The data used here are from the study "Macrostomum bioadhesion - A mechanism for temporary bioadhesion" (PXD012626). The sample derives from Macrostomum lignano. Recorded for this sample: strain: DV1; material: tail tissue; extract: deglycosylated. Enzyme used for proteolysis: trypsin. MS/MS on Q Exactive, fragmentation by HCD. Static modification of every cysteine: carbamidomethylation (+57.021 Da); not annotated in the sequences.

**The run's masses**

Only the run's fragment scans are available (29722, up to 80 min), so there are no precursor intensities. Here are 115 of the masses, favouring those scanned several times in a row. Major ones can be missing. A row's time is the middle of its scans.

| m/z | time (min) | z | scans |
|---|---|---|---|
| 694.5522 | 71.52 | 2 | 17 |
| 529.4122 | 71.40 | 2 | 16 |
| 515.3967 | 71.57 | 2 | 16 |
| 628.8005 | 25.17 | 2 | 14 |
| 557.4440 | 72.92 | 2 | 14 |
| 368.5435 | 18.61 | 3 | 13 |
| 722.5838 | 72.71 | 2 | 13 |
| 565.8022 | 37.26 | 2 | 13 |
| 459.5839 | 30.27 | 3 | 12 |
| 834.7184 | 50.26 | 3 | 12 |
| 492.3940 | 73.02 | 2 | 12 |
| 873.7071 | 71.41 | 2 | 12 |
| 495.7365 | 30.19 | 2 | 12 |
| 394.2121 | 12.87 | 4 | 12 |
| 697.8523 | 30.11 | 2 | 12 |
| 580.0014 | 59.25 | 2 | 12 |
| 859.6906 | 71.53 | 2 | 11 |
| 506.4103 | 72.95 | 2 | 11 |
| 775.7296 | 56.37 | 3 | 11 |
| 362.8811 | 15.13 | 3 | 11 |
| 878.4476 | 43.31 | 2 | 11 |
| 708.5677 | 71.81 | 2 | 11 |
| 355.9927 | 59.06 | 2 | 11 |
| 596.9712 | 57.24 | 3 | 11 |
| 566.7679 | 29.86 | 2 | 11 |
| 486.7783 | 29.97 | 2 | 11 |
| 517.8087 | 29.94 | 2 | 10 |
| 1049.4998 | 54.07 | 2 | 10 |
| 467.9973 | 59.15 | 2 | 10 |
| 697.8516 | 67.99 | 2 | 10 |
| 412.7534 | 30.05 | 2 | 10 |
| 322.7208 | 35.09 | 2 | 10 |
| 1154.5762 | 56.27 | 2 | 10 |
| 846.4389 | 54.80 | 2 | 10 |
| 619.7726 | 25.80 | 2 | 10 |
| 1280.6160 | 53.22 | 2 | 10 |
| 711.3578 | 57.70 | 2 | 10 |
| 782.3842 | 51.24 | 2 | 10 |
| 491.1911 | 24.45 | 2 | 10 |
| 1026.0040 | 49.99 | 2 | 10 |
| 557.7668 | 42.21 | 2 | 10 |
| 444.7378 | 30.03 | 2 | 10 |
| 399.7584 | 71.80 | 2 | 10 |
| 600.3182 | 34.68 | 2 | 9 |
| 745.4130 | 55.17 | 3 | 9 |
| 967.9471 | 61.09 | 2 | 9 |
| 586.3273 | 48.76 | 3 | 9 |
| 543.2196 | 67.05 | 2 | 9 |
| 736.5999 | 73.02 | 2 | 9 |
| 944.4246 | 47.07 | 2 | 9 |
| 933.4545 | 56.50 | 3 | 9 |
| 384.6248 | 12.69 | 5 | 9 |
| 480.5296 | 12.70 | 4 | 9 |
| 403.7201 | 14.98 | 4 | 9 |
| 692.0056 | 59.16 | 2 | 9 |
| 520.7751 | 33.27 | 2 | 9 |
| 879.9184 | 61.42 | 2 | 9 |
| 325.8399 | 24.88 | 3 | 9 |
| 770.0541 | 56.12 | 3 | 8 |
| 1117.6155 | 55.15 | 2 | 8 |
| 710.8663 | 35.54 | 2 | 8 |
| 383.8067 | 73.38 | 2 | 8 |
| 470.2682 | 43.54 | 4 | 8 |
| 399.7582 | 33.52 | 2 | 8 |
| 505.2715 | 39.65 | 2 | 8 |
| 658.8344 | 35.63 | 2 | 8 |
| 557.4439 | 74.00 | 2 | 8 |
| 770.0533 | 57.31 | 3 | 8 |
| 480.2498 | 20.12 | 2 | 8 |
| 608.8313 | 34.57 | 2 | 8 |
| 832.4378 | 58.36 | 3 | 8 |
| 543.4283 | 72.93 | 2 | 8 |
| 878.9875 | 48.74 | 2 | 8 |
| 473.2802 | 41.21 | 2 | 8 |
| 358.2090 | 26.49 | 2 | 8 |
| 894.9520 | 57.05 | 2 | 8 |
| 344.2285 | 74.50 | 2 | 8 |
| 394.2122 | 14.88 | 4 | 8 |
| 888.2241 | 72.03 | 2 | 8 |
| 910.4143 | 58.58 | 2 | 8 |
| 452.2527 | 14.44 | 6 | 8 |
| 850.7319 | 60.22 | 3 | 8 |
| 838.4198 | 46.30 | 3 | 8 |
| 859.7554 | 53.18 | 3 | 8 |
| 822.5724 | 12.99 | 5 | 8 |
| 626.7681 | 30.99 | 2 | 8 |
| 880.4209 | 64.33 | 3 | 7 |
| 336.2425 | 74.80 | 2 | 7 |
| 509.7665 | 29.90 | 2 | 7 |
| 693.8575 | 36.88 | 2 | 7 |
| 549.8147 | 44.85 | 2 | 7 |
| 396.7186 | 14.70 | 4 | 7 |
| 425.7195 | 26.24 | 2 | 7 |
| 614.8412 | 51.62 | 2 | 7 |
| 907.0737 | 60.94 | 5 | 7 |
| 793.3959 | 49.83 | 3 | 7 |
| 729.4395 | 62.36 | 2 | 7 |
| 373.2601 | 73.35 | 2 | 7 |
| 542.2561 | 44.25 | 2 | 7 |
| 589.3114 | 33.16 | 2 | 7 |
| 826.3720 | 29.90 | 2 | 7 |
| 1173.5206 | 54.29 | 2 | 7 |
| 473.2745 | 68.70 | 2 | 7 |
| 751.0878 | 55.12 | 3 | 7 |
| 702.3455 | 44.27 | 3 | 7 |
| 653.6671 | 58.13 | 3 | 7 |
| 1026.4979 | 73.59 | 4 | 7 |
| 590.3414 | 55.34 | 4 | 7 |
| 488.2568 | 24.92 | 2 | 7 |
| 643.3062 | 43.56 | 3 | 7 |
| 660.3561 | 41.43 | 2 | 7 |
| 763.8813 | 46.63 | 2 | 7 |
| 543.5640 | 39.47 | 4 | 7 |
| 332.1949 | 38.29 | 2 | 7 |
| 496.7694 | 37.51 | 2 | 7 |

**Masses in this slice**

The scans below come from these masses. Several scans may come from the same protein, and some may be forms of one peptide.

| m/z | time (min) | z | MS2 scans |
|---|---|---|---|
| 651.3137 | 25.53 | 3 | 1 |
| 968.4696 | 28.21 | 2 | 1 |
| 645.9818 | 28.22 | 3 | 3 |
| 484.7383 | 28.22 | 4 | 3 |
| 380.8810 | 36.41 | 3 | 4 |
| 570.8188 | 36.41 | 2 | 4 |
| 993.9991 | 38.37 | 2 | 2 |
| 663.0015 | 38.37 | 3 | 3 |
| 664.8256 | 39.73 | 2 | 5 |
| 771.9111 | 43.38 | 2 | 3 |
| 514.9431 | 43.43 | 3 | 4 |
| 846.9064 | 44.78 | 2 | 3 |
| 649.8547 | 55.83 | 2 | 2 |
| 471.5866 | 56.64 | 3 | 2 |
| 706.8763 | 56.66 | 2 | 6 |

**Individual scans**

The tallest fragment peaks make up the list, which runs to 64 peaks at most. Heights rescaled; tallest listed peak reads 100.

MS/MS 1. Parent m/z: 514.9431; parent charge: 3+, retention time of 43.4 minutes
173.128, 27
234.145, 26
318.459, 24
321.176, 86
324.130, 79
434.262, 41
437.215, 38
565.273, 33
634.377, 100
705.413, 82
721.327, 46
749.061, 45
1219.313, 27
Proposed peptide: DAHLQSSVASLLSSK (0.99)
Source protein: VWFA domain-containing protein (BOX15_Mlig028212g1, A0A267GD50)
Assigned peaks:
| m/z | ion |
|---|---|
| 234.145 | y2 |
| 321.176 | y3 |
| 434.262 | y4 |
| 634.377 | y6 |
| 705.413 | y7 |
| 324.130 | b3 |
| 437.215 | b4 |
| 565.273 | b5 |
| 721.327 | b7-H2O |

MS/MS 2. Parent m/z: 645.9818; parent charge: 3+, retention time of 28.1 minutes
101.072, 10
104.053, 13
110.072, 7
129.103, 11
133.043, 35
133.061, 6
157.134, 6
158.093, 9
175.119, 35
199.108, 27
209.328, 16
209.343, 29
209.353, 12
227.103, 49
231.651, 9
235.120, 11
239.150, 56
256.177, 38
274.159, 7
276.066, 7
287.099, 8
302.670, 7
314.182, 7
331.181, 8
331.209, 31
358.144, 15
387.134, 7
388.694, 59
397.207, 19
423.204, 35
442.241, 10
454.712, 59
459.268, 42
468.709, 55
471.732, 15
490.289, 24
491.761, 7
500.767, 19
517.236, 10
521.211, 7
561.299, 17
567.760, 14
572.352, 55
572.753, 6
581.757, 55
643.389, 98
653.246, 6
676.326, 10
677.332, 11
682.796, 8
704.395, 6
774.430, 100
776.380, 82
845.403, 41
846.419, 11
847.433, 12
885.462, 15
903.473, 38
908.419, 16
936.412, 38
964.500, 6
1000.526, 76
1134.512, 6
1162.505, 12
Proposed peptide: VRPHGGGDCPEMALQGVR (0.99)
Source protein: VWFA domain-containing protein (BOX15_Mlig028212g1, A0A267GD50)
Assigned peaks:
| m/z | ion |
|---|---|
| 175.119 | y1 |
| 331.209 | y3 |
| 459.268 | y4 |
| 572.352 | y5 |
| 643.389 | y6 |
| 774.430 | y7 |
| 903.473 | y8 |
| 1000.526 | y9 |
| 500.767 | y9++ |
| 256.177 | b2 |
| 490.289 | b4 |
| 274.159 | b5++ |
| 302.670 | b6++ |
| 331.181 | b7++ |
| 776.380 | b8 |
| 388.694 | b8++ |
| 936.412 | b9 |
| 468.709 | b9++ |
| 517.236 | b10++ |
| 1162.505 | b11 |
| 581.757 | b11++ |
| 682.796 | b13++ |
| 158.093 | y1-NH3 |
| 314.182 | y3-NH3 |
| 442.241 | y4-NH3 |
| 885.462 | y8-H2O |
| 491.761 | y9-H2O++ |
| 239.150 | b2-NH3 |
| 572.753 | b11-H2O++ |
| 908.419 | a9 |
| 1134.512 | a11 |
| 199.108 | int PE-CO |
| 227.103 | int PE |
| 235.120 | int PH |
| 276.066 | int DC |
| 287.099 | int GGGD |
| 358.144 | int PEM |
| 387.134 | int CPE |
| 521.211 | int PHGGGD |
| 101.072 | immonium Q |
| 104.053 | immonium M |
| 110.072 | immonium H |
| 133.043 | immonium C(cam) |

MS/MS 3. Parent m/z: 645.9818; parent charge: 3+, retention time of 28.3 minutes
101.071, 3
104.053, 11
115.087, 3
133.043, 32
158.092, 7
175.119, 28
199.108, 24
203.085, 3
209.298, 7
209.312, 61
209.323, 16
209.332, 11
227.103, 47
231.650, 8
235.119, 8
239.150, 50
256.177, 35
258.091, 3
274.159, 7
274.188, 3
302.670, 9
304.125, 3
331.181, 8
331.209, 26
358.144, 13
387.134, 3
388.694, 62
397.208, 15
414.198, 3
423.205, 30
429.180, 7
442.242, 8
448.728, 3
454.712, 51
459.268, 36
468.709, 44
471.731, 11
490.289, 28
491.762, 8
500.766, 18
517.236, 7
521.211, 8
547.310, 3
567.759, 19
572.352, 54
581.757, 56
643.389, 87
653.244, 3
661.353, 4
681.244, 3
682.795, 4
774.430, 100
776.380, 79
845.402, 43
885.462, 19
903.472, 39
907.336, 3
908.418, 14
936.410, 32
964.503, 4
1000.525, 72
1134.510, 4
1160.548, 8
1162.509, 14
Same precursor as scan 2 and at about the same time. The peaks in common include that scan's y3, y4, y5, y6, y7, y8, y9 and y9++.
Proposed peptide: VRPHGGGDCPEMALQGVR (0.99)
Source protein: VWFA domain-containing protein (BOX15_Mlig028212g1, A0A267GD50)
Assigned peaks:
| m/z | ion |
|---|---|
| 175.119 | y1 |
| 274.188 | y2 |
| 331.209 | y3 |
| 459.268 | y4 |
| 572.352 | y5 |
| 643.389 | y6 |
| 774.430 | y7 |
| 903.472 | y8 |
| 1000.525 | y9 |
| 500.766 | y9++ |
| 1160.548 | y10 |
| 256.177 | b2 |
| 490.289 | b4 |
| 547.310 | b5 |
| 274.159 | b5++ |
| 302.670 | b6++ |
| 661.353 | b7 |
| 331.181 | b7++ |
| 776.380 | b8 |
| 388.694 | b8++ |
| 936.410 | b9 |
| 468.709 | b9++ |
| 517.236 | b10++ |
| 1162.509 | b11 |
| 581.757 | b11++ |
| 682.795 | b13++ |
| 158.092 | y1-NH3 |
| 442.242 | y4-NH3 |
| 885.462 | y8-H2O |
| 491.762 | y9-H2O++ |
| 239.150 | b2-NH3 |
| 908.418 | a9 |
| 1134.510 | a11 |
| 199.108 | int PE-CO |
| 203.085 | int MA |
| 227.103 | int PE |
| 235.119 | int PH |
| 258.091 | int CP |
| 358.144 | int PEM |
| 387.134 | int CPE |
| 429.180 | int PEMA |
| 521.211 | int PHGGGD |
| 101.071 | immonium Q |
| 104.053 | immonium M |
| 133.043 | immonium C(cam) |

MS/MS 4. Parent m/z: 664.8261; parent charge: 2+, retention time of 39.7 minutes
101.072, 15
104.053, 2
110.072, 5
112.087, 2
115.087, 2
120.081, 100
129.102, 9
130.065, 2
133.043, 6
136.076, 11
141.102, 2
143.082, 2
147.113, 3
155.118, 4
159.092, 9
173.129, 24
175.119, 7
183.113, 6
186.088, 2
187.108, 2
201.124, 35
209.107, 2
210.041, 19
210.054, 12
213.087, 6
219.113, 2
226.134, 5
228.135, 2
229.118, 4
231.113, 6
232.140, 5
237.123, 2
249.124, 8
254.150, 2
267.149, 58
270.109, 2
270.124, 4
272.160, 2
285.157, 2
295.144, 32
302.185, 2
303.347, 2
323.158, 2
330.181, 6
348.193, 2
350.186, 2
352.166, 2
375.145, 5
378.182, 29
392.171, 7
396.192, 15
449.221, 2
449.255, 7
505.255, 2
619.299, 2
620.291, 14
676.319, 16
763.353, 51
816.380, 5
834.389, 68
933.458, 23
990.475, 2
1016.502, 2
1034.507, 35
Proposed peptide: FFTVASGNLCGR (0.99)
Source protein: VWFA domain-containing protein (BOX15_Mlig028212g1, A0A267GD50)
Assigned peaks:
| m/z | ion |
|---|---|
| 175.119 | y1 |
| 232.140 | y2 |
| 392.171 | y3 |
| 505.255 | y4 |
| 619.299 | y5 |
| 676.319 | y6 |
| 763.353 | y7 |
| 834.389 | y8 |
| 933.458 | y9 |
| 1034.507 | y10 |
| 295.144 | b2 |
| 396.192 | b3 |
| 375.145 | y3-NH3 |
| 816.380 | y8-H2O |
| 1016.502 | y10-H2O |
| 378.182 | b3-H2O |
| 267.149 | a2 |
| 173.129 | int TV-CO |
| 183.113 | int TV-H2O |
| 201.124 | int TV |
| 228.135 | int NL |
| 231.113 | int FT-H2O |
| 249.124 | int FT |
| 254.150 | int TVA-H2O |
| 272.160 | int TVA |
| 285.157 | int GNL |
| 330.181 | int FTV-H2O |
| 348.193 | int FTV |
| 112.087 | immonium R-NH3 |
| 120.081 | immonium F |
| 133.043 | immonium C(cam) |

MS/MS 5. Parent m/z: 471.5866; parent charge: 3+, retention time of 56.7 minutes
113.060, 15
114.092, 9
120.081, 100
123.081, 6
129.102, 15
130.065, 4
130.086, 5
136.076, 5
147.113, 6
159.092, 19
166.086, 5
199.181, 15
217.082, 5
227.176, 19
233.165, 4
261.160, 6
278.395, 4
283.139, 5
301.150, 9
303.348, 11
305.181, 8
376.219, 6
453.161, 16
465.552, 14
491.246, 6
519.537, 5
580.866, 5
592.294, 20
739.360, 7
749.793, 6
Proposed peptide: NSVLFLFTDASAK (0.99)
Source protein: VWFA domain-containing protein (BOX15_Mlig028212g1, A0A267GD50)
Assigned peaks:
| m/z | ion |
|---|---|
| 147.113 | y1 |
| 305.181 | y3 |
| 376.219 | y4 |
| 491.246 | y5 |
| 592.294 | y6 |
| 739.360 | y7 |
| 301.150 | b3 |
| 129.102 | y1-H2O |
| 130.086 | y1-NH3 |
| 283.139 | b3-H2O |
| 217.082 | int TD |
| 233.165 | int LF-CO |
| 261.160 | int LF |
| 120.081 | immonium F |

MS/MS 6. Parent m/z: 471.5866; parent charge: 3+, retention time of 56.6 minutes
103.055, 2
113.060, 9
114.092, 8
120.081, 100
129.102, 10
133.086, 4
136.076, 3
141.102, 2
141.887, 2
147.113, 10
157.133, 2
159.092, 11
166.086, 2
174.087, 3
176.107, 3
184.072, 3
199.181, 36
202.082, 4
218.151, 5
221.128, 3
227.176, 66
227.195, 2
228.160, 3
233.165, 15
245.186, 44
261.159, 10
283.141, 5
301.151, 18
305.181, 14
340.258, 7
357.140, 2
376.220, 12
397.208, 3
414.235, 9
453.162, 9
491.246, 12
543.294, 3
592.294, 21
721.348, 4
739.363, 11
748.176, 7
The same precursor as scan 5 and at about the same time. Shared peaks include that scan's b3, y1, y3, y4, y5, y6 and y7.
Proposed peptide: NSVLFLFTDASAK (0.99)
Source protein: VWFA domain-containing protein (BOX15_Mlig028212g1, A0A267GD50)
Assigned peaks:
| m/z | ion |
|---|---|
| 147.113 | y1 |
| 218.151 | y2 |
| 305.181 | y3 |
| 376.220 | y4 |
| 491.246 | y5 |
| 592.294 | y6 |
| 739.363 | y7 |
| 202.082 | b2 |
| 301.151 | b3 |
| 414.235 | b4 |
| 129.102 | y1-H2O |
| 721.348 | y7-H2O |
| 184.072 | b2-H2O |
| 283.141 | b3-H2O |
| 397.208 | b4-NH3 |
| 543.294 | b5-H2O |
| 174.087 | a2 |
| 233.165 | int LF-CO |
| 261.159 | int LF |
| 120.081 | immonium F |

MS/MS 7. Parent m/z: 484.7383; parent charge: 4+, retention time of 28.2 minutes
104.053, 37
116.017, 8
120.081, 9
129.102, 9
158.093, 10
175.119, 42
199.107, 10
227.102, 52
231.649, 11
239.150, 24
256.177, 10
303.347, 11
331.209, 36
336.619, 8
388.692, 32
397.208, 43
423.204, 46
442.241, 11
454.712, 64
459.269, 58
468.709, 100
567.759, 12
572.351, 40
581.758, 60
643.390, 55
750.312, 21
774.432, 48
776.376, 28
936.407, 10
Same neutral mass as scan 2, in a different charge state and at about the same time. Recurring here: that scan's b9++, b11++, y1, y3, y4, y5, y6 and y7.
Proposed peptide: VRPHGGGDCPEMALQGVR (0.99)
Source protein: VWFA domain-containing protein (BOX15_Mlig028212g1, A0A267GD50)
Assigned peaks:
| m/z | ion |
|---|---|
| 175.119 | y1 |
| 331.209 | y3 |
| 459.269 | y4 |
| 572.351 | y5 |
| 643.390 | y6 |
| 774.432 | y7 |
| 256.177 | b2 |
| 776.376 | b8 |
| 388.692 | b8++ |
| 936.407 | b9 |
| 468.709 | b9++ |
| 581.758 | b11++ |
| 158.093 | y1-NH3 |
| 442.241 | y4-NH3 |
| 239.150 | b2-NH3 |
| 120.081 | b2-NH3++ |
| 199.107 | int PE-CO |
| 227.102 | int PE |
| 104.053 | immonium M |

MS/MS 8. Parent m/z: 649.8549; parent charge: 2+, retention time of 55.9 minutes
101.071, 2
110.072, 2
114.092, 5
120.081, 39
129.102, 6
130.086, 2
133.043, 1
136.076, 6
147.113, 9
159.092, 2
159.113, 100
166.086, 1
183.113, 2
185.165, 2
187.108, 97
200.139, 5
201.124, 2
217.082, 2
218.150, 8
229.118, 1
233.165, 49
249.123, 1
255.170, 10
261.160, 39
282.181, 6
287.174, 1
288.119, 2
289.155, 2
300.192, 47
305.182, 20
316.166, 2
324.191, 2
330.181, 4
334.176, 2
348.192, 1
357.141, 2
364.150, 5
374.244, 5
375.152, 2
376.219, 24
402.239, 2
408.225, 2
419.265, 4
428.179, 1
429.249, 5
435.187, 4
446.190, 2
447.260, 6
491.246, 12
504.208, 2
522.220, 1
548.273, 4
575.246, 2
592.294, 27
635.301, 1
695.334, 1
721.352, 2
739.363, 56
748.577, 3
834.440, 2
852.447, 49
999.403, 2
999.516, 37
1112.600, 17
Relative to scan 5, the neutral mass is about 114.04 Da lighter. Shared peaks include scan 5's y1, y3, y4, y5, y6 and y7. Moved by the same mass: that scan's b3 to 187.108 (b2 here).
Proposed peptide: SVLFLFTDASAK (0.99)
Source protein: VWFA domain-containing protein (BOX15_Mlig028212g1, A0A267GD50)
Assigned peaks:
| m/z | ion |
|---|---|
| 147.113 | y1 |
| 218.150 | y2 |
| 305.182 | y3 |
| 376.219 | y4 |
| 491.246 | y5 |
| 592.294 | y6 |
| 739.363 | y7 |
| 852.447 | y8 |
| 999.516 | y9 |
| 1112.600 | y10 |
| 187.108 | b2 |
| 300.192 | b3 |
| 447.260 | b4 |
| 129.102 | y1-H2O |
| 130.086 | y1-NH3 |
| 200.139 | y2-H2O |
| 201.124 | y2-NH3 |
| 287.174 | y3-H2O |
| 721.352 | y7-H2O |
| 834.440 | y8-H2O |
| 282.181 | b3-H2O |
| 429.249 | b4-H2O |
| 159.113 | a2 |
| 419.265 | a4 |
| 217.082 | int TD |
| 233.165 | int LF-CO |
| 249.123 | int FT |
| 261.160 | int LF |
| 288.119 | int TDA |
| 364.150 | int FTD |
| 374.244 | int LFL |
| 375.152 | int TDAS |
| 408.225 | int FLF |
| 435.187 | int FTDA |
| 120.081 | immonium F |

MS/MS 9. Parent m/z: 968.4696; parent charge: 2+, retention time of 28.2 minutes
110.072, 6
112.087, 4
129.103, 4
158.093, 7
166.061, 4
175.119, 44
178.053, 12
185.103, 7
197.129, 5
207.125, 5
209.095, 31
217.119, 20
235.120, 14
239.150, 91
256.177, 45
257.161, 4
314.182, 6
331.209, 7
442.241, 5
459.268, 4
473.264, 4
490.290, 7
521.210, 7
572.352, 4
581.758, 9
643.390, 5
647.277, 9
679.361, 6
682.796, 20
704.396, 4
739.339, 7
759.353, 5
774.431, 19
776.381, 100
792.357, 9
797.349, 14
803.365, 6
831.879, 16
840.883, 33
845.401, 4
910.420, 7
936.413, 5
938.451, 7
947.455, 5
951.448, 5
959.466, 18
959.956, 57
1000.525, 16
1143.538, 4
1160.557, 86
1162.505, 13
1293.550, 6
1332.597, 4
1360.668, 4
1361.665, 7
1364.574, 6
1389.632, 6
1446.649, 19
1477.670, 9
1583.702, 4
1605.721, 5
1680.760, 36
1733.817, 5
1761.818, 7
The same neutral mass as scan 7, at another charge and at about the same time. The peaks in common include scan 7's b9, b11++, y1, y3, y4, y5, y6 and y7.
Proposed peptide: VRPHGGGDCPEMALQGVR (0.99)
Source protein: VWFA domain-containing protein (BOX15_Mlig028212g1, A0A267GD50)
Assigned peaks:
| m/z | ion |
|---|---|
| 175.119 | y1 |
| 331.209 | y3 |
| 459.268 | y4 |
| 572.352 | y5 |
| 643.390 | y6 |
| 774.431 | y7 |
| 1000.525 | y9 |
| 1160.557 | y10 |
| 1332.597 | y12 |
| 1389.632 | y13 |
| 1446.649 | y14 |
| 1583.702 | y15 |
| 792.357 | y15++ |
| 1680.760 | y16 |
| 840.883 | y16++ |
| 256.177 | b2 |
| 490.290 | b4 |
| 776.381 | b8 |
| 936.413 | b9 |
| 1162.505 | b11 |
| 581.758 | b11++ |
| 1293.550 | b12 |
| 647.277 | b12++ |
| 1364.574 | b13 |
| 682.796 | b13++ |
| 1477.670 | b14 |
| 739.339 | b14++ |
| 1605.721 | b15 |
| 803.365 | b15++ |
| 831.879 | b16++ |
| 1761.818 | b17 |
| 158.093 | y1-NH3 |
| 257.161 | y2-NH3 |
| 314.182 | y3-NH3 |
| 442.241 | y4-NH3 |
| 1143.538 | y10-NH3 |
| 910.420 | y17-NH3++ |
| 239.150 | b2-NH3 |
| 473.264 | b4-NH3 |
| 759.353 | b8-NH3 |
| 1733.817 | a17 |
| 959.466 | precursor-H2O++ |
| 959.956 | precursor-NH3++ |
| 207.125 | int PH-CO |
| 235.120 | int PH |
| 521.210 | int PHGGGD |
| 110.072 | immonium H |
| 112.087 | immonium R-NH3 |

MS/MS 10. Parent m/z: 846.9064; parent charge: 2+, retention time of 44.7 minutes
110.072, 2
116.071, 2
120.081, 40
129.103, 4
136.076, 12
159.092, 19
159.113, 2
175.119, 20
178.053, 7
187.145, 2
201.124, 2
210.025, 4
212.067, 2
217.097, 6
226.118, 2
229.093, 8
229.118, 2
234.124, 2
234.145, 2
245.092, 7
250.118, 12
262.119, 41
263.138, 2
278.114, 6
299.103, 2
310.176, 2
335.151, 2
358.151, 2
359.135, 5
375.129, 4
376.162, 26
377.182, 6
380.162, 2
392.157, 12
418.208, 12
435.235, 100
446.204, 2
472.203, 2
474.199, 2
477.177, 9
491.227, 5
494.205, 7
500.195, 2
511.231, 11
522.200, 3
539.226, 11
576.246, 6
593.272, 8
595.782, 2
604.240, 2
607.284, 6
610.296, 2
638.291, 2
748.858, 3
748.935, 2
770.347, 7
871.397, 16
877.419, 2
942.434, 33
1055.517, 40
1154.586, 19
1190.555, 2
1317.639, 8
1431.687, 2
Proposed peptide: FNNYVIATYGDPYR (0.99)
Source protein: VWFA domain-containing protein (BOX15_Mlig028212g1, A0A267GD50)
Assigned peaks:
| m/z | ion |
|---|---|
| 175.119 | y1 |
| 435.235 | y3 |
| 607.284 | y5 |
| 770.347 | y6 |
| 871.397 | y7 |
| 942.434 | y8 |
| 1055.517 | y9 |
| 1154.586 | y10 |
| 1317.639 | y11 |
| 1431.687 | y12 |
| 262.119 | b2 |
| 376.162 | b3 |
| 539.226 | b4 |
| 638.291 | b5 |
| 418.208 | y3-NH3 |
| 245.092 | b2-NH3 |
| 358.151 | b3-H2O |
| 359.135 | b3-NH3 |
| 522.200 | b4-NH3 |
| 234.124 | a2 |
| 511.231 | a4 |
| 610.296 | a5 |
| 229.093 | int NN |
| 250.118 | int NY-CO |
| 263.138 | int YV |
| 278.114 | int NY |
| 377.182 | int NYV |
| 392.157 | int NNY |
| 491.227 | int NNYV |
| 120.081 | immonium F |
| 136.076 | immonium Y |

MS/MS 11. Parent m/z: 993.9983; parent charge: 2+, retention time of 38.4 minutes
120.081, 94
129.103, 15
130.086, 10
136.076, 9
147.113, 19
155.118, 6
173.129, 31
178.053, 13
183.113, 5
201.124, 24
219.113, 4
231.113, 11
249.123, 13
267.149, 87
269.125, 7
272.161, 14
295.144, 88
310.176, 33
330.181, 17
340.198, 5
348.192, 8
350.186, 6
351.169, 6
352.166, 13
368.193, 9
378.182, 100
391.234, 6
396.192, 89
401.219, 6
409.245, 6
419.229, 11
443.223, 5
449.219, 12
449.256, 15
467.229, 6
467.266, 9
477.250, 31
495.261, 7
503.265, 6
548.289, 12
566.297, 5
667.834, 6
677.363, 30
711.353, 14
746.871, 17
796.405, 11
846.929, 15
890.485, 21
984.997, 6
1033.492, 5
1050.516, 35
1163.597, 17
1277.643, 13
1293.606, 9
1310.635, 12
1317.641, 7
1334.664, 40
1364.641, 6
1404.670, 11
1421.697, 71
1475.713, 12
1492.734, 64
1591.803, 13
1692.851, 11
Relative to scan 4, this peptide measures about 658.34 Da heavier. The peaks in common include scan 4's b2 and b3. Shifted by that mass: that scan's y2 to 890.485 (y8 here), y3 to 1050.516 (y9 here), y4 to 1163.597 (y10 here), y5 to 1277.643 (y11 here), y6 to 1334.664 (y12 here).
Proposed peptide: FFTVASGNLCGRPGNVYK (0.99)
Source protein: VWFA domain-containing protein (BOX15_Mlig028212g1, A0A267GD50)
Assigned peaks:
| m/z | ion |
|---|---|
| 147.113 | y1 |
| 310.176 | y2 |
| 409.245 | y3 |
| 677.363 | y6 |
| 890.485 | y8 |
| 1050.516 | y9 |
| 1163.597 | y10 |
| 1277.643 | y11 |
| 1334.664 | y12 |
| 667.834 | y12++ |
| 1421.697 | y13 |
| 711.353 | y13++ |
| 1492.734 | y14 |
| 746.871 | y14++ |
| 1591.803 | y15 |
| 796.405 | y15++ |
| 1692.851 | y16 |
| 846.929 | y16++ |
| 295.144 | b2 |
| 396.192 | b3 |
| 495.261 | b4 |
| 566.297 | b5 |
| 1310.635 | b12 |
| 129.103 | y1-H2O |
| 130.086 | y1-NH3 |
| 391.234 | y3-H2O |
| 1033.492 | y9-NH3 |
| 1317.641 | y12-NH3 |
| 1404.670 | y13-NH3 |
| 1475.713 | y14-NH3 |
| 378.182 | b3-H2O |
| 477.250 | b4-H2O |
| 548.289 | b5-H2O |
| 1293.606 | b12-NH3 |
| 267.149 | a2 |
| 368.193 | a3 |
| 467.266 | a4 |
| 984.997 | precursor-H2O++ |
| 173.129 | int TV-CO |
| 183.113 | int TV-H2O |
| 201.124 | int TV |
| 231.113 | int FT-H2O |
| 249.123 | int FT |
| 269.125 | int PGN |
| 272.161 | int TVA |
| 330.181 | int FTV-H2O |
| 348.192 | int FTV |
| 419.229 | int FTVA |
| 120.081 | immonium F |
| 136.076 | immonium Y |

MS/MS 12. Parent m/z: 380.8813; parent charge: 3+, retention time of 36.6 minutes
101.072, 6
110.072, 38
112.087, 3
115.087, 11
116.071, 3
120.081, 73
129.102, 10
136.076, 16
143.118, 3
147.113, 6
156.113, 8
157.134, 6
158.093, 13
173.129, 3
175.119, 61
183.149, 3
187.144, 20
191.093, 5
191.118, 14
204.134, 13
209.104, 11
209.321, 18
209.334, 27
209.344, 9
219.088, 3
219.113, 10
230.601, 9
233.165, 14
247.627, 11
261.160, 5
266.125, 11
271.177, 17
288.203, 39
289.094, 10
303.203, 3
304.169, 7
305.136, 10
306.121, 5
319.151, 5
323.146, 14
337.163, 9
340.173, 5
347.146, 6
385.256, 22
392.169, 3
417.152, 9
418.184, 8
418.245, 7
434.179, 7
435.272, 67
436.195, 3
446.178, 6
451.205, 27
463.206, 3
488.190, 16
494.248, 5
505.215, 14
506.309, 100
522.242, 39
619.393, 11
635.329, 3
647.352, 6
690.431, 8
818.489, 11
Proposed peptide: NAHQALAFLR (0.99)
Source protein: VWFA domain-containing protein (BOX15_Mlig028212g1, A0A267GD50)
Assigned peaks:
| m/z | ion |
|---|---|
| 175.119 | y1 |
| 288.203 | y2 |
| 435.272 | y3 |
| 506.309 | y4 |
| 619.393 | y5 |
| 690.431 | y6 |
| 818.489 | y7 |
| 323.146 | b3 |
| 451.205 | b4 |
| 522.242 | b5 |
| 635.329 | b6 |
| 271.177 | y2-NH3 |
| 418.245 | y3-NH3 |
| 305.136 | b3-H2O |
| 306.121 | b3-NH3 |
| 434.179 | b4-NH3 |
| 505.215 | b5-NH3 |
| 158.093 | a2 |
| 494.248 | a5 |
| 191.118 | int AF-CO |
| 209.104 | int AH |
| 219.113 | int AF |
| 233.165 | int FL-CO |
| 261.160 | int FL |
| 266.125 | int HQ |
| 337.163 | int AHQ |
| 101.072 | immonium Q |
| 110.072 | immonium H |
| 112.087 | immonium R-NH3 |
| 120.081 | immonium F |

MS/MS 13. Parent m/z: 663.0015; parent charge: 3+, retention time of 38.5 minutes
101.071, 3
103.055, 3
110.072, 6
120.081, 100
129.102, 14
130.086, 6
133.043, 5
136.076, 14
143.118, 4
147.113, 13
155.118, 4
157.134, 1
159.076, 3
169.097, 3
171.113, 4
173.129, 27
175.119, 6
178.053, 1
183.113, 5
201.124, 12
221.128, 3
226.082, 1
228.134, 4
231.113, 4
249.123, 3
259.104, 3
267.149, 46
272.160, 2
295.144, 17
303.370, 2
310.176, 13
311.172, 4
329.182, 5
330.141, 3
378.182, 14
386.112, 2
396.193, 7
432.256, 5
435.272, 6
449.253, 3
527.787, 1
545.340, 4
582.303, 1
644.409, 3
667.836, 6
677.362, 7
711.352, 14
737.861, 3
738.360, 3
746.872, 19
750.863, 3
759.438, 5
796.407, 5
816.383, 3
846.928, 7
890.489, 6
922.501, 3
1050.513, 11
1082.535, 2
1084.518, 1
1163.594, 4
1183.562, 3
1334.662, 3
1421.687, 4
Same neutral mass as scan 11, in a different charge state and at about the same time. Recurring here: scan 11's y10, y12, y12++, y13, y13++, y14++, y15++ and y16++.
Proposed peptide: FFTVASGNLCGRPGNVYK (0.99)
Source protein: VWFA domain-containing protein (BOX15_Mlig028212g1, A0A267GD50)
Assigned peaks:
| m/z | ion |
|---|---|
| 147.113 | y1 |
| 310.176 | y2 |
| 677.362 | y6 |
| 890.489 | y8 |
| 1050.513 | y9 |
| 1163.594 | y10 |
| 582.303 | y10++ |
| 1334.662 | y12 |
| 667.836 | y12++ |
| 1421.687 | y13 |
| 711.352 | y13++ |
| 746.872 | y14++ |
| 796.407 | y15++ |
| 846.928 | y16++ |
| 295.144 | b2 |
| 396.193 | b3 |
| 129.102 | y1-H2O |
| 130.086 | y1-NH3 |
| 737.861 | y14-H2O++ |
| 738.360 | y14-NH3++ |
| 378.182 | b3-H2O |
| 267.149 | a2 |
| 143.118 | int VA-CO |
| 159.076 | int AS |
| 171.113 | int VA |
| 173.129 | int TV-CO |
| 183.113 | int TV-H2O |
| 201.124 | int TV |
| 221.128 | int FT-CO |
| 228.134 | int NL |
| 231.113 | int FT-H2O |
| 249.123 | int FT |
| 259.104 | int SGN |
| 272.160 | int TVA |
| 330.141 | int ASGN |
| 120.081 | immonium F |
| 133.043 | immonium C(cam) |
| 136.076 | immonium Y |

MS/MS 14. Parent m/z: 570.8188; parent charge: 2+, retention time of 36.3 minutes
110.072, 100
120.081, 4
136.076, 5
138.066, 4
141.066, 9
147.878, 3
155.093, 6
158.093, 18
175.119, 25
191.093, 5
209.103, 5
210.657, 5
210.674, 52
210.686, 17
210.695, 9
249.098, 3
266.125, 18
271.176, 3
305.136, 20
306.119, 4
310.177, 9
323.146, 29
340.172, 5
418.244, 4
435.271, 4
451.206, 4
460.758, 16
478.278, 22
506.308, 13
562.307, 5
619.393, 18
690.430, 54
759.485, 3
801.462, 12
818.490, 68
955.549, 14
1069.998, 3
Same neutral mass as scan 12, in a different charge state and at about the same time. Recurring here: scan 12's b3, b4, y1, y3, y4, y5, y6 and y7.
Proposed peptide: NAHQALAFLR (0.99)
Source protein: VWFA domain-containing protein (BOX15_Mlig028212g1, A0A267GD50)
Assigned peaks:
| m/z | ion |
|---|---|
| 175.119 | y1 |
| 435.271 | y3 |
| 506.308 | y4 |
| 619.393 | y5 |
| 690.430 | y6 |
| 818.490 | y7 |
| 955.549 | y8 |
| 478.278 | y8++ |
| 323.146 | b3 |
| 451.206 | b4 |
| 271.176 | y2-NH3 |
| 418.244 | y3-NH3 |
| 801.462 | y7-NH3 |
| 305.136 | b3-H2O |
| 306.119 | b3-NH3 |
| 158.093 | a2 |
| 562.307 | precursor-NH3++ |
| 209.103 | int AH |
| 266.125 | int HQ |
| 110.072 | immonium H |
| 120.081 | immonium F |

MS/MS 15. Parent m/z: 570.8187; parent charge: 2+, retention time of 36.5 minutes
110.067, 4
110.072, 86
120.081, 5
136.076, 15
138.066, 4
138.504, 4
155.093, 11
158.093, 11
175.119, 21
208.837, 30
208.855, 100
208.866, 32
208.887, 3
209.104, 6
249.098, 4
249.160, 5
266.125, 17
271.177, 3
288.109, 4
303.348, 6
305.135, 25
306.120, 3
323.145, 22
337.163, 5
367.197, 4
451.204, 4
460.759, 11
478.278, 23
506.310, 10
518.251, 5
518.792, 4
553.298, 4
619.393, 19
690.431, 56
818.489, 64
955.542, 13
Same precursor as scan 14 and at about the same time. The peaks in common include scan 14's b4, y1, y4, y5, y6, y7, y8 and y8++.
Proposed peptide: NAHQALAFLR (0.99)
Source protein: VWFA domain-containing protein (BOX15_Mlig028212g1, A0A267GD50)
Assigned peaks:
| m/z | ion |
|---|---|
| 175.119 | y1 |
| 506.310 | y4 |
| 619.393 | y5 |
| 690.431 | y6 |
| 818.489 | y7 |
| 955.542 | y8 |
| 478.278 | y8++ |
| 323.145 | b3 |
| 451.204 | b4 |
| 271.177 | y2-NH3 |
| 305.135 | b3-H2O |
| 306.120 | b3-NH3 |
| 158.093 | a2 |
| 209.104 | int AH |
| 266.125 | int HQ |
| 337.163 | int AHQ |
| 110.072 | immonium H |
| 120.081 | immonium F |

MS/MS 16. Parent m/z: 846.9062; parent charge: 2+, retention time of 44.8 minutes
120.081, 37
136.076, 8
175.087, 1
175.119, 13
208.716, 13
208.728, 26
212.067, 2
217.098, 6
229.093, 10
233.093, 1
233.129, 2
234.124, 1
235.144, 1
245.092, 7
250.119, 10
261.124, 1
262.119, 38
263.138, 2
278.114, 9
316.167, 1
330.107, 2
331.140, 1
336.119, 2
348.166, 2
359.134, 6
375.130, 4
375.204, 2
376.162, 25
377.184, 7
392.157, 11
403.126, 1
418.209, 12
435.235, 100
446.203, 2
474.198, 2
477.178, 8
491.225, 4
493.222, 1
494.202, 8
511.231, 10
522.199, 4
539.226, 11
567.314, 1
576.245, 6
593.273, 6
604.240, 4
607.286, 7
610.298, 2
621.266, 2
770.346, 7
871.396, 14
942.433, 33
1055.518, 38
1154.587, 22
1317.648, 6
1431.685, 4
Same precursor as scan 10 and at about the same time. Recurring here: scan 10's y5, y6, y7, y8, y9, y10, y11 and y12.
Proposed peptide: FNNYVIATYGDPYR (0.99)
Source protein: VWFA domain-containing protein (BOX15_Mlig028212g1, A0A267GD50)
Assigned peaks:
| m/z | ion |
|---|---|
| 175.119 | y1 |
| 435.235 | y3 |
| 607.286 | y5 |
| 770.346 | y6 |
| 871.396 | y7 |
| 942.433 | y8 |
| 1055.518 | y9 |
| 1154.587 | y10 |
| 1317.648 | y11 |
| 1431.685 | y12 |
| 262.119 | b2 |
| 376.162 | b3 |
| 539.226 | b4 |
| 418.209 | y3-NH3 |
| 245.092 | b2-NH3 |
| 359.134 | b3-NH3 |
| 522.199 | b4-NH3 |
| 621.266 | b5-NH3 |
| 234.124 | a2 |
| 348.166 | a3 |
| 511.231 | a4 |
| 229.093 | int NN |
| 233.129 | int PY-CO |
| 235.144 | int YV-CO |
| 250.119 | int NY-CO |
| 261.124 | int PY |
| 263.138 | int YV |
| 278.114 | int NY |
| 336.119 | int YGD |
| 377.184 | int NYV |
| 392.157 | int NNY |
| 491.225 | int NNYV |
| 120.081 | immonium F |
| 136.076 | immonium Y |

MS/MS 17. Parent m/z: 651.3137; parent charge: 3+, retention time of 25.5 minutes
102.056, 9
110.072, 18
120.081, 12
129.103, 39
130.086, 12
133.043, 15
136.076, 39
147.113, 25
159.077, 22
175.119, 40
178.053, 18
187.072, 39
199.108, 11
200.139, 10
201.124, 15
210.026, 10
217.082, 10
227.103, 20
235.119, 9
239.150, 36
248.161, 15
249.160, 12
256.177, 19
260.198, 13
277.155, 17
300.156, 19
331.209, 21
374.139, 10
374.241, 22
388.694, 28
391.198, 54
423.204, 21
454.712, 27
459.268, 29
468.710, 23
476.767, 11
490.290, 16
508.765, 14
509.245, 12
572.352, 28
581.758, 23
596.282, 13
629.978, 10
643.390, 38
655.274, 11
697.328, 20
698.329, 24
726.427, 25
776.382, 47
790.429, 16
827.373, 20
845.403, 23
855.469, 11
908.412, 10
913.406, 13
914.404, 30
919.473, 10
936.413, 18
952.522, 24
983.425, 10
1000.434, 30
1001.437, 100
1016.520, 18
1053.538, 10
Compared with scan 9, this peptide measures about 15.99 Da heavier. The peaks in common include that scan's b8, b9, b11++, y1, y3, y4, y5 and y6. Moved by the same mass, divided by the ion's charge: that scan's b12++ to 655.274, y7 to 790.429, y9 to 1016.520.
Proposed peptide: VRPHGGGDCPEM[Oxidation]ALQGVR (0.99)
Source protein: VWFA domain-containing protein (BOX15_Mlig028212g1, A0A267GD50)
Assigned peaks:
| m/z | ion |
|---|---|
| 175.119 | y1 |
| 331.209 | y3 |
| 459.268 | y4 |
| 572.352 | y5 |
| 643.390 | y6 |
| 790.429 | y7 |
| 919.473 | y8 |
| 1016.520 | y9 |
| 508.765 | y9++ |
| 256.177 | b2 |
| 490.290 | b4 |
| 776.382 | b8 |
| 388.694 | b8++ |
| 936.413 | b9 |
| 468.710 | b9++ |
| 581.758 | b11++ |
| 655.274 | b12++ |
| 726.427 | y7-CH4SO |
| 855.469 | y8-CH4SO |
| 952.522 | y9-CH4SO |
| 476.767 | y9-CH4SO++ |
| 239.150 | b2-NH3 |
| 908.412 | a9 |
| 629.978 | precursor-CH4SO+++ |
| 374.139 | int PEM[Oxidation] |
| 102.056 | immonium E |
| 110.072 | immonium H |
| 133.043 | immonium C(cam) |

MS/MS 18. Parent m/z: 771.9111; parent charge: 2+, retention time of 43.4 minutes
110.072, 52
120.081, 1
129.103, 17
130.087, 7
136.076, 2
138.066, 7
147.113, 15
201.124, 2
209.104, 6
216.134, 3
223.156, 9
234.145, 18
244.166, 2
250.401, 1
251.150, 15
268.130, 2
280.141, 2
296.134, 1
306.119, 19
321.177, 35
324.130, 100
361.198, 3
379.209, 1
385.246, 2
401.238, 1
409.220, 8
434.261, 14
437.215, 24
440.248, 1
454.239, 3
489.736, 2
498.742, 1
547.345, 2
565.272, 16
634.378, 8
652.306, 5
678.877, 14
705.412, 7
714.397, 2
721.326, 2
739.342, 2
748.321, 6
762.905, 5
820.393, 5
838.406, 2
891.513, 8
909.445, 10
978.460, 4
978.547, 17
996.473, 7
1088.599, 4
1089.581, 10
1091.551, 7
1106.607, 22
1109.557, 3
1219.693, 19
The same neutral mass as scan 1, in a different charge state and at about the same time. Recurring here: that scan's b3, b4, b5, y2, y3, y4, y6 and y7.
Proposed peptide: DAHLQSSVASLLSSK (0.99)
Source protein: VWFA domain-containing protein (BOX15_Mlig028212g1, A0A267GD50)
Assigned peaks:
| m/z | ion |
|---|---|
| 147.113 | y1 |
| 234.145 | y2 |
| 321.177 | y3 |
| 434.261 | y4 |
| 547.345 | y5 |
| 634.378 | y6 |
| 705.412 | y7 |
| 891.513 | y9 |
| 978.547 | y10 |
| 1106.607 | y11 |
| 1219.693 | y12 |
| 678.877 | y13++ |
| 714.397 | y14++ |
| 324.130 | b3 |
| 437.215 | b4 |
| 565.272 | b5 |
| 652.306 | b6 |
| 739.342 | b7 |
| 838.406 | b8 |
| 909.445 | b9 |
| 996.473 | b10 |
| 498.742 | b10++ |
| 1109.557 | b11 |
| 129.103 | y1-H2O |
| 130.087 | y1-NH3 |
| 216.134 | y2-H2O |
| 1088.599 | y11-H2O |
| 1089.581 | y11-NH3 |
| 306.119 | b3-H2O |
| 721.326 | b7-H2O |
| 820.393 | b8-H2O |
| 978.460 | b10-H2O |
| 489.736 | b10-H2O++ |
| 1091.551 | b11-H2O |
| 296.134 | a3 |
| 409.220 | a4 |
| 762.905 | precursor-H2O++ |
| 201.124 | int SL |
| 209.104 | int AH |
| 223.156 | int HL-CO |
| 251.150 | int HL |
| 379.209 | int HLQ |
| 385.246 | int ASLL |
| 401.238 | int SLLS |
| 110.072 | immonium H |

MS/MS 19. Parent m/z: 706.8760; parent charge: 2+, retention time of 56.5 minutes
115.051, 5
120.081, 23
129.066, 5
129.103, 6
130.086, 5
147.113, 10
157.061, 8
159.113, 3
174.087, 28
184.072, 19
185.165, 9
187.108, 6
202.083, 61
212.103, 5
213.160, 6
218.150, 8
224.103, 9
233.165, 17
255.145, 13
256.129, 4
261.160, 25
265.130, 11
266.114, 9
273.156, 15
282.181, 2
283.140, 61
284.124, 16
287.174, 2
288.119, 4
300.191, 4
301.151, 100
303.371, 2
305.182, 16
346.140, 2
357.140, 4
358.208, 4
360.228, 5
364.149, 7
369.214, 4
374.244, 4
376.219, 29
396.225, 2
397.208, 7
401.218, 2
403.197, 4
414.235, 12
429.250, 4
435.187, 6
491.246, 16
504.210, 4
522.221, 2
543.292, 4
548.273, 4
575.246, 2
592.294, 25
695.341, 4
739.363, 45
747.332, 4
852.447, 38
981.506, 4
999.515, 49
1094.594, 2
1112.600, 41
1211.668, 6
Same neutral mass as scan 5, in a different charge state and at about the same time. Shared peaks include scan 5's b3, y1, y3, y4, y5, y6 and y7.
Proposed peptide: NSVLFLFTDASAK (0.99)
Source protein: VWFA domain-containing protein (BOX15_Mlig028212g1, A0A267GD50)
Assigned peaks:
| m/z | ion |
|---|---|
| 147.113 | y1 |
| 218.150 | y2 |
| 305.182 | y3 |
| 376.219 | y4 |
| 491.246 | y5 |
| 592.294 | y6 |
| 739.363 | y7 |
| 852.447 | y8 |
| 999.515 | y9 |
| 1112.600 | y10 |
| 1211.668 | y11 |
| 202.083 | b2 |
| 301.151 | b3 |
| 414.235 | b4 |
| 129.103 | y1-H2O |
| 130.086 | y1-NH3 |
| 287.174 | y3-H2O |
| 358.208 | y4-H2O |
| 981.506 | y9-H2O |
| 1094.594 | y10-H2O |
| 184.072 | b2-H2O |
| 283.140 | b3-H2O |
| 284.124 | b3-NH3 |
| 396.225 | b4-H2O |
| 397.208 | b4-NH3 |
| 543.292 | b5-H2O |
| 174.087 | a2 |
| 273.156 | a3 |
| 159.113 | int SV-CO |
| 185.165 | int VL-CO |
| 187.108 | int SV |
| 213.160 | int VL |
| 233.165 | int LF-CO |
| 261.160 | int LF |
| 282.181 | int SVL-H2O |
| 288.119 | int TDA |
| 300.191 | int SVL |
| 346.140 | int FTD-H2O |
| 360.228 | int VLF |
| 364.149 | int FTD |
| 374.244 | int LFL |
| 435.187 | int FTDA |
| 120.081 | immonium F |

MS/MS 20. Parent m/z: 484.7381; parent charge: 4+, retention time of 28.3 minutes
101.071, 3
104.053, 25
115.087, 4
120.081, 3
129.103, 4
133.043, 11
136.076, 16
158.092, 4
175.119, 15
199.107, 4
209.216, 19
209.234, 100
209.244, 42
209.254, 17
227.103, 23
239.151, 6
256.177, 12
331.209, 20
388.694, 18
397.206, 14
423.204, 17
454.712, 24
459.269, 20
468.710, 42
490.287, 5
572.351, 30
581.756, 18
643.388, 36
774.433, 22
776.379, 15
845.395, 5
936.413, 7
Same neutral mass as scan 2, at another charge and at about the same time. Shared peaks include that scan's b9++, b11++, y1, y3, y4, y5, y6 and y7.
Proposed peptide: VRPHGGGDCPEMALQGVR (0.99)
Source protein: VWFA domain-containing protein (BOX15_Mlig028212g1, A0A267GD50)
Assigned peaks:
| m/z | ion |
|---|---|
| 175.119 | y1 |
| 331.209 | y3 |
| 459.269 | y4 |
| 572.351 | y5 |
| 643.388 | y6 |
| 774.433 | y7 |
| 256.177 | b2 |
| 490.287 | b4 |
| 776.379 | b8 |
| 388.694 | b8++ |
| 936.413 | b9 |
| 468.710 | b9++ |
| 581.756 | b11++ |
| 158.092 | y1-NH3 |
| 239.151 | b2-NH3 |
| 120.081 | b2-NH3++ |
| 199.107 | int PE-CO |
| 227.103 | int PE |
| 101.071 | immonium Q |
| 104.053 | immonium M |
| 133.043 | immonium C(cam) |

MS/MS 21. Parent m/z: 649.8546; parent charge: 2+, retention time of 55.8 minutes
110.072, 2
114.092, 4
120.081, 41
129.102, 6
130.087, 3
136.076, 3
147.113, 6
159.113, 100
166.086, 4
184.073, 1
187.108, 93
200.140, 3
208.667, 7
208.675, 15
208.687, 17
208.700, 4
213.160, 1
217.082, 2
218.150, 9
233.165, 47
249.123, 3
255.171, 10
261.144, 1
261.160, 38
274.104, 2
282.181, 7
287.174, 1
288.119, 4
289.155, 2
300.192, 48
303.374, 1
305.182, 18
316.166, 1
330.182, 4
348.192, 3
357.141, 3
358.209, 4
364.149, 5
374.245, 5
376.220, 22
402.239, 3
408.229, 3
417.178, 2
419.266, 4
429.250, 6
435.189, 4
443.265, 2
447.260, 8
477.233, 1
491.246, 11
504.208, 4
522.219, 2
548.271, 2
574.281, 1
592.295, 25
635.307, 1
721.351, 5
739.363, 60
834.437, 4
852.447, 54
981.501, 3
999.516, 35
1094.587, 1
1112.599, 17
Same precursor as scan 8 and at about the same time. The peaks in common include that scan's y3, y4, y5, y6, y7, y8, y9 and y10.
Proposed peptide: SVLFLFTDASAK (0.99)
Source protein: VWFA domain-containing protein (BOX15_Mlig028212g1, A0A267GD50)
Assigned peaks:
| m/z | ion |
|---|---|
| 147.113 | y1 |
| 218.150 | y2 |
| 305.182 | y3 |
| 376.220 | y4 |
| 491.246 | y5 |
| 592.295 | y6 |
| 739.363 | y7 |
| 852.447 | y8 |
| 999.516 | y9 |
| 1112.599 | y10 |
| 187.108 | b2 |
| 300.192 | b3 |
| 447.260 | b4 |
| 129.102 | y1-H2O |
| 130.087 | y1-NH3 |
| 200.140 | y2-H2O |
| 287.174 | y3-H2O |
| 358.209 | y4-H2O |
| 574.281 | y6-H2O |
| 721.351 | y7-H2O |
| 834.437 | y8-H2O |
| 981.501 | y9-H2O |
| 1094.587 | y10-H2O |
| 282.181 | b3-H2O |
| 429.250 | b4-H2O |
| 159.113 | a2 |
| 419.266 | a4 |
| 213.160 | int VL |
| 217.082 | int TD |
| 233.165 | int LF-CO |
| 249.123 | int FT |
| 261.160 | int LF |
| 274.104 | int DAS |
| 288.119 | int TDA |
| 364.149 | int FTD |
| 374.245 | int LFL |
| 408.229 | int FLF |
| 435.189 | int FTDA |
| 477.233 | int LFTD |
| 120.081 | immonium F |

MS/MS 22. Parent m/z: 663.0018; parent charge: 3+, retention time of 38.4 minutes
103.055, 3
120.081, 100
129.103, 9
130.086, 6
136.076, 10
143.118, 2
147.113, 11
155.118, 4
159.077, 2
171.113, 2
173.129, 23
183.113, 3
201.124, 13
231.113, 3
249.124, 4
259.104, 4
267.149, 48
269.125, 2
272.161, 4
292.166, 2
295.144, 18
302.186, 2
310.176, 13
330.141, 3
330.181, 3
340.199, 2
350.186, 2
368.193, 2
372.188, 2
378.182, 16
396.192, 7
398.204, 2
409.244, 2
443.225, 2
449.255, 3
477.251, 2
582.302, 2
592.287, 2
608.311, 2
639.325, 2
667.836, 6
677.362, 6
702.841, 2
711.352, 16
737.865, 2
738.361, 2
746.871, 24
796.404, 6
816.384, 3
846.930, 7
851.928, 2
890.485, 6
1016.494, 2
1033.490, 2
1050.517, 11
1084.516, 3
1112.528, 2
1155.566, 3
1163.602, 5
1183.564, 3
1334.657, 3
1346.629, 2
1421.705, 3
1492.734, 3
The same precursor as scan 13 and at about the same time. Recurring here: that scan's y10++, y12, y12++, y13, y13++, y14++, y15++ and y16++.
Proposed peptide: FFTVASGNLCGRPGNVYK (0.99)
Source protein: VWFA domain-containing protein (BOX15_Mlig028212g1, A0A267GD50)
Assigned peaks:
| m/z | ion |
|---|---|
| 147.113 | y1 |
| 310.176 | y2 |
| 409.244 | y3 |
| 677.362 | y6 |
| 890.485 | y8 |
| 1050.517 | y9 |
| 1163.602 | y10 |
| 582.302 | y10++ |
| 639.325 | y11++ |
| 1334.657 | y12 |
| 667.836 | y12++ |
| 1421.705 | y13 |
| 711.352 | y13++ |
| 1492.734 | y14 |
| 746.871 | y14++ |
| 796.404 | y15++ |
| 846.930 | y16++ |
| 295.144 | b2 |
| 396.192 | b3 |
| 129.103 | y1-H2O |
| 130.086 | y1-NH3 |
| 292.166 | y2-H2O |
| 1033.490 | y9-NH3 |
| 702.841 | y13-NH3++ |
| 737.865 | y14-H2O++ |
| 738.361 | y14-NH3++ |
| 378.182 | b3-H2O |
| 477.251 | b4-H2O |
| 267.149 | a2 |
| 368.193 | a3 |
| 143.118 | int VA-CO |
| 159.077 | int AS |
| 171.113 | int VA |
| 173.129 | int TV-CO |
| 183.113 | int TV-H2O |
| 201.124 | int TV |
| 231.113 | int FT-H2O |
| 249.124 | int FT |
| 259.104 | int SGN |
| 269.125 | int PGN |
| 272.161 | int TVA |
| 330.141 | int ASGN |
| 372.188 | int SGNL |
| 120.081 | immonium F |
| 136.076 | immonium Y |

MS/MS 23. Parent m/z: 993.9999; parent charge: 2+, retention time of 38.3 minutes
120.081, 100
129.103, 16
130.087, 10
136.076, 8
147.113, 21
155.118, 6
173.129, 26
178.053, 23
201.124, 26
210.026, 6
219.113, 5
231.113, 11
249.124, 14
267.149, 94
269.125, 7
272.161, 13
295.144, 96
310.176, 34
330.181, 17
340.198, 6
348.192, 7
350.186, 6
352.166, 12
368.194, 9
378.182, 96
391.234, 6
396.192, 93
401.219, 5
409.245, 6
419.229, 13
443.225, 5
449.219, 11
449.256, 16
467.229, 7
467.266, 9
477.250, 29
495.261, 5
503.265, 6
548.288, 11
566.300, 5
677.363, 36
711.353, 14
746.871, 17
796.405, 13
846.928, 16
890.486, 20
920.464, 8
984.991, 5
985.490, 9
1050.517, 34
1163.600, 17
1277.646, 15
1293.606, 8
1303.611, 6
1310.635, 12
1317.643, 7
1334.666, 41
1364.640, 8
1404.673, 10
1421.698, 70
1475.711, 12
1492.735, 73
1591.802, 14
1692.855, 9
The same neutral mass as scan 22, in a different charge state and at about the same time. Recurring here: scan 22's y10, y12, y13, y13++, y14, y14++, y15++ and y16++.
Proposed peptide: FFTVASGNLCGRPGNVYK (0.99)
Source protein: VWFA domain-containing protein (BOX15_Mlig028212g1, A0A267GD50)
Assigned peaks:
| m/z | ion |
|---|---|
| 147.113 | y1 |
| 310.176 | y2 |
| 409.245 | y3 |
| 677.363 | y6 |
| 890.486 | y8 |
| 1050.517 | y9 |
| 1163.600 | y10 |
| 1277.646 | y11 |
| 1334.666 | y12 |
| 1421.698 | y13 |
| 711.353 | y13++ |
| 1492.735 | y14 |
| 746.871 | y14++ |
| 1591.802 | y15 |
| 796.405 | y15++ |
| 1692.855 | y16 |
| 846.928 | y16++ |
| 920.464 | y17++ |
| 295.144 | b2 |
| 396.192 | b3 |
| 495.261 | b4 |
| 566.300 | b5 |
| 1310.635 | b12 |
| 129.103 | y1-H2O |
| 130.087 | y1-NH3 |
| 391.234 | y3-H2O |
| 1317.643 | y12-NH3 |
| 1404.673 | y13-NH3 |
| 1475.711 | y14-NH3 |
| 378.182 | b3-H2O |
| 477.250 | b4-H2O |
| 548.288 | b5-H2O |
| 1293.606 | b12-NH3 |
| 267.149 | a2 |
| 368.194 | a3 |
| 467.266 | a4 |
| 984.991 | precursor-H2O++ |
| 985.490 | precursor-NH3++ |
| 173.129 | int TV-CO |
| 201.124 | int TV |
| 231.113 | int FT-H2O |
| 249.124 | int FT |
| 269.125 | int PGN |
| 272.161 | int TVA |
| 330.181 | int FTV-H2O |
| 348.192 | int FTV |
| 419.229 | int FTVA |
| 120.081 | immonium F |
| 136.076 | immonium Y |

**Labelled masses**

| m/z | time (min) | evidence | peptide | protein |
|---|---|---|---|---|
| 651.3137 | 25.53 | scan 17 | VRPHGGGDCPEM[Oxidation]ALQGVR | VWFA domain-containing protein (A0A267GD50) |
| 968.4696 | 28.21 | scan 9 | VRPHGGGDCPEMALQGVR | VWFA domain-containing protein (A0A267GD50) |
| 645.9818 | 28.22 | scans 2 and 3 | VRPHGGGDCPEMALQGVR | VWFA domain-containing protein (A0A267GD50) |
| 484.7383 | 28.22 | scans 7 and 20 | VRPHGGGDCPEMALQGVR | VWFA domain-containing protein (A0A267GD50) |
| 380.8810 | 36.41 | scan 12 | NAHQALAFLR | VWFA domain-containing protein (A0A267GD50) |
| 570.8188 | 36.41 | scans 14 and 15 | NAHQALAFLR | VWFA domain-containing protein (A0A267GD50) |
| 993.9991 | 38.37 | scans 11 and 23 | FFTVASGNLCGRPGNVYK | VWFA domain-containing protein (A0A267GD50) |
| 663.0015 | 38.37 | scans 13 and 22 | FFTVASGNLCGRPGNVYK | VWFA domain-containing protein (A0A267GD50) |
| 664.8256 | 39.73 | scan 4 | FFTVASGNLCGR | VWFA domain-containing protein (A0A267GD50) |
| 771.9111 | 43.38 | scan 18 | DAHLQSSVASLLSSK | VWFA domain-containing protein (A0A267GD50) |
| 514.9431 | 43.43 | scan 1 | DAHLQSSVASLLSSK | VWFA domain-containing protein (A0A267GD50) |
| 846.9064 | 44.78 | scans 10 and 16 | FNNYVIATYGDPYR | VWFA domain-containing protein (A0A267GD50) |
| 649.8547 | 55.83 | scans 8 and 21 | SVLFLFTDASAK | VWFA domain-containing protein (A0A267GD50) |
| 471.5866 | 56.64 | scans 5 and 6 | NSVLFLFTDASAK | VWFA domain-containing protein (A0A267GD50) |
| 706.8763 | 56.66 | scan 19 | NSVLFLFTDASAK | VWFA domain-containing protein (A0A267GD50) |

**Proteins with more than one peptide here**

- Scans 1, 2, 3, 4, 5, 6, 7, 8, 9, 10, 11, 12, 13, 14, 15, 16, 17, 18, 19, 20, 21, 22 and 23: 8 peptides of VWFA domain-containing protein (BOX15_Mlig028212g1, A0A267GD50). These scans cover residues 86-99, 107-116, 118-135, 144-171 and 175-192 of its 1691 residues.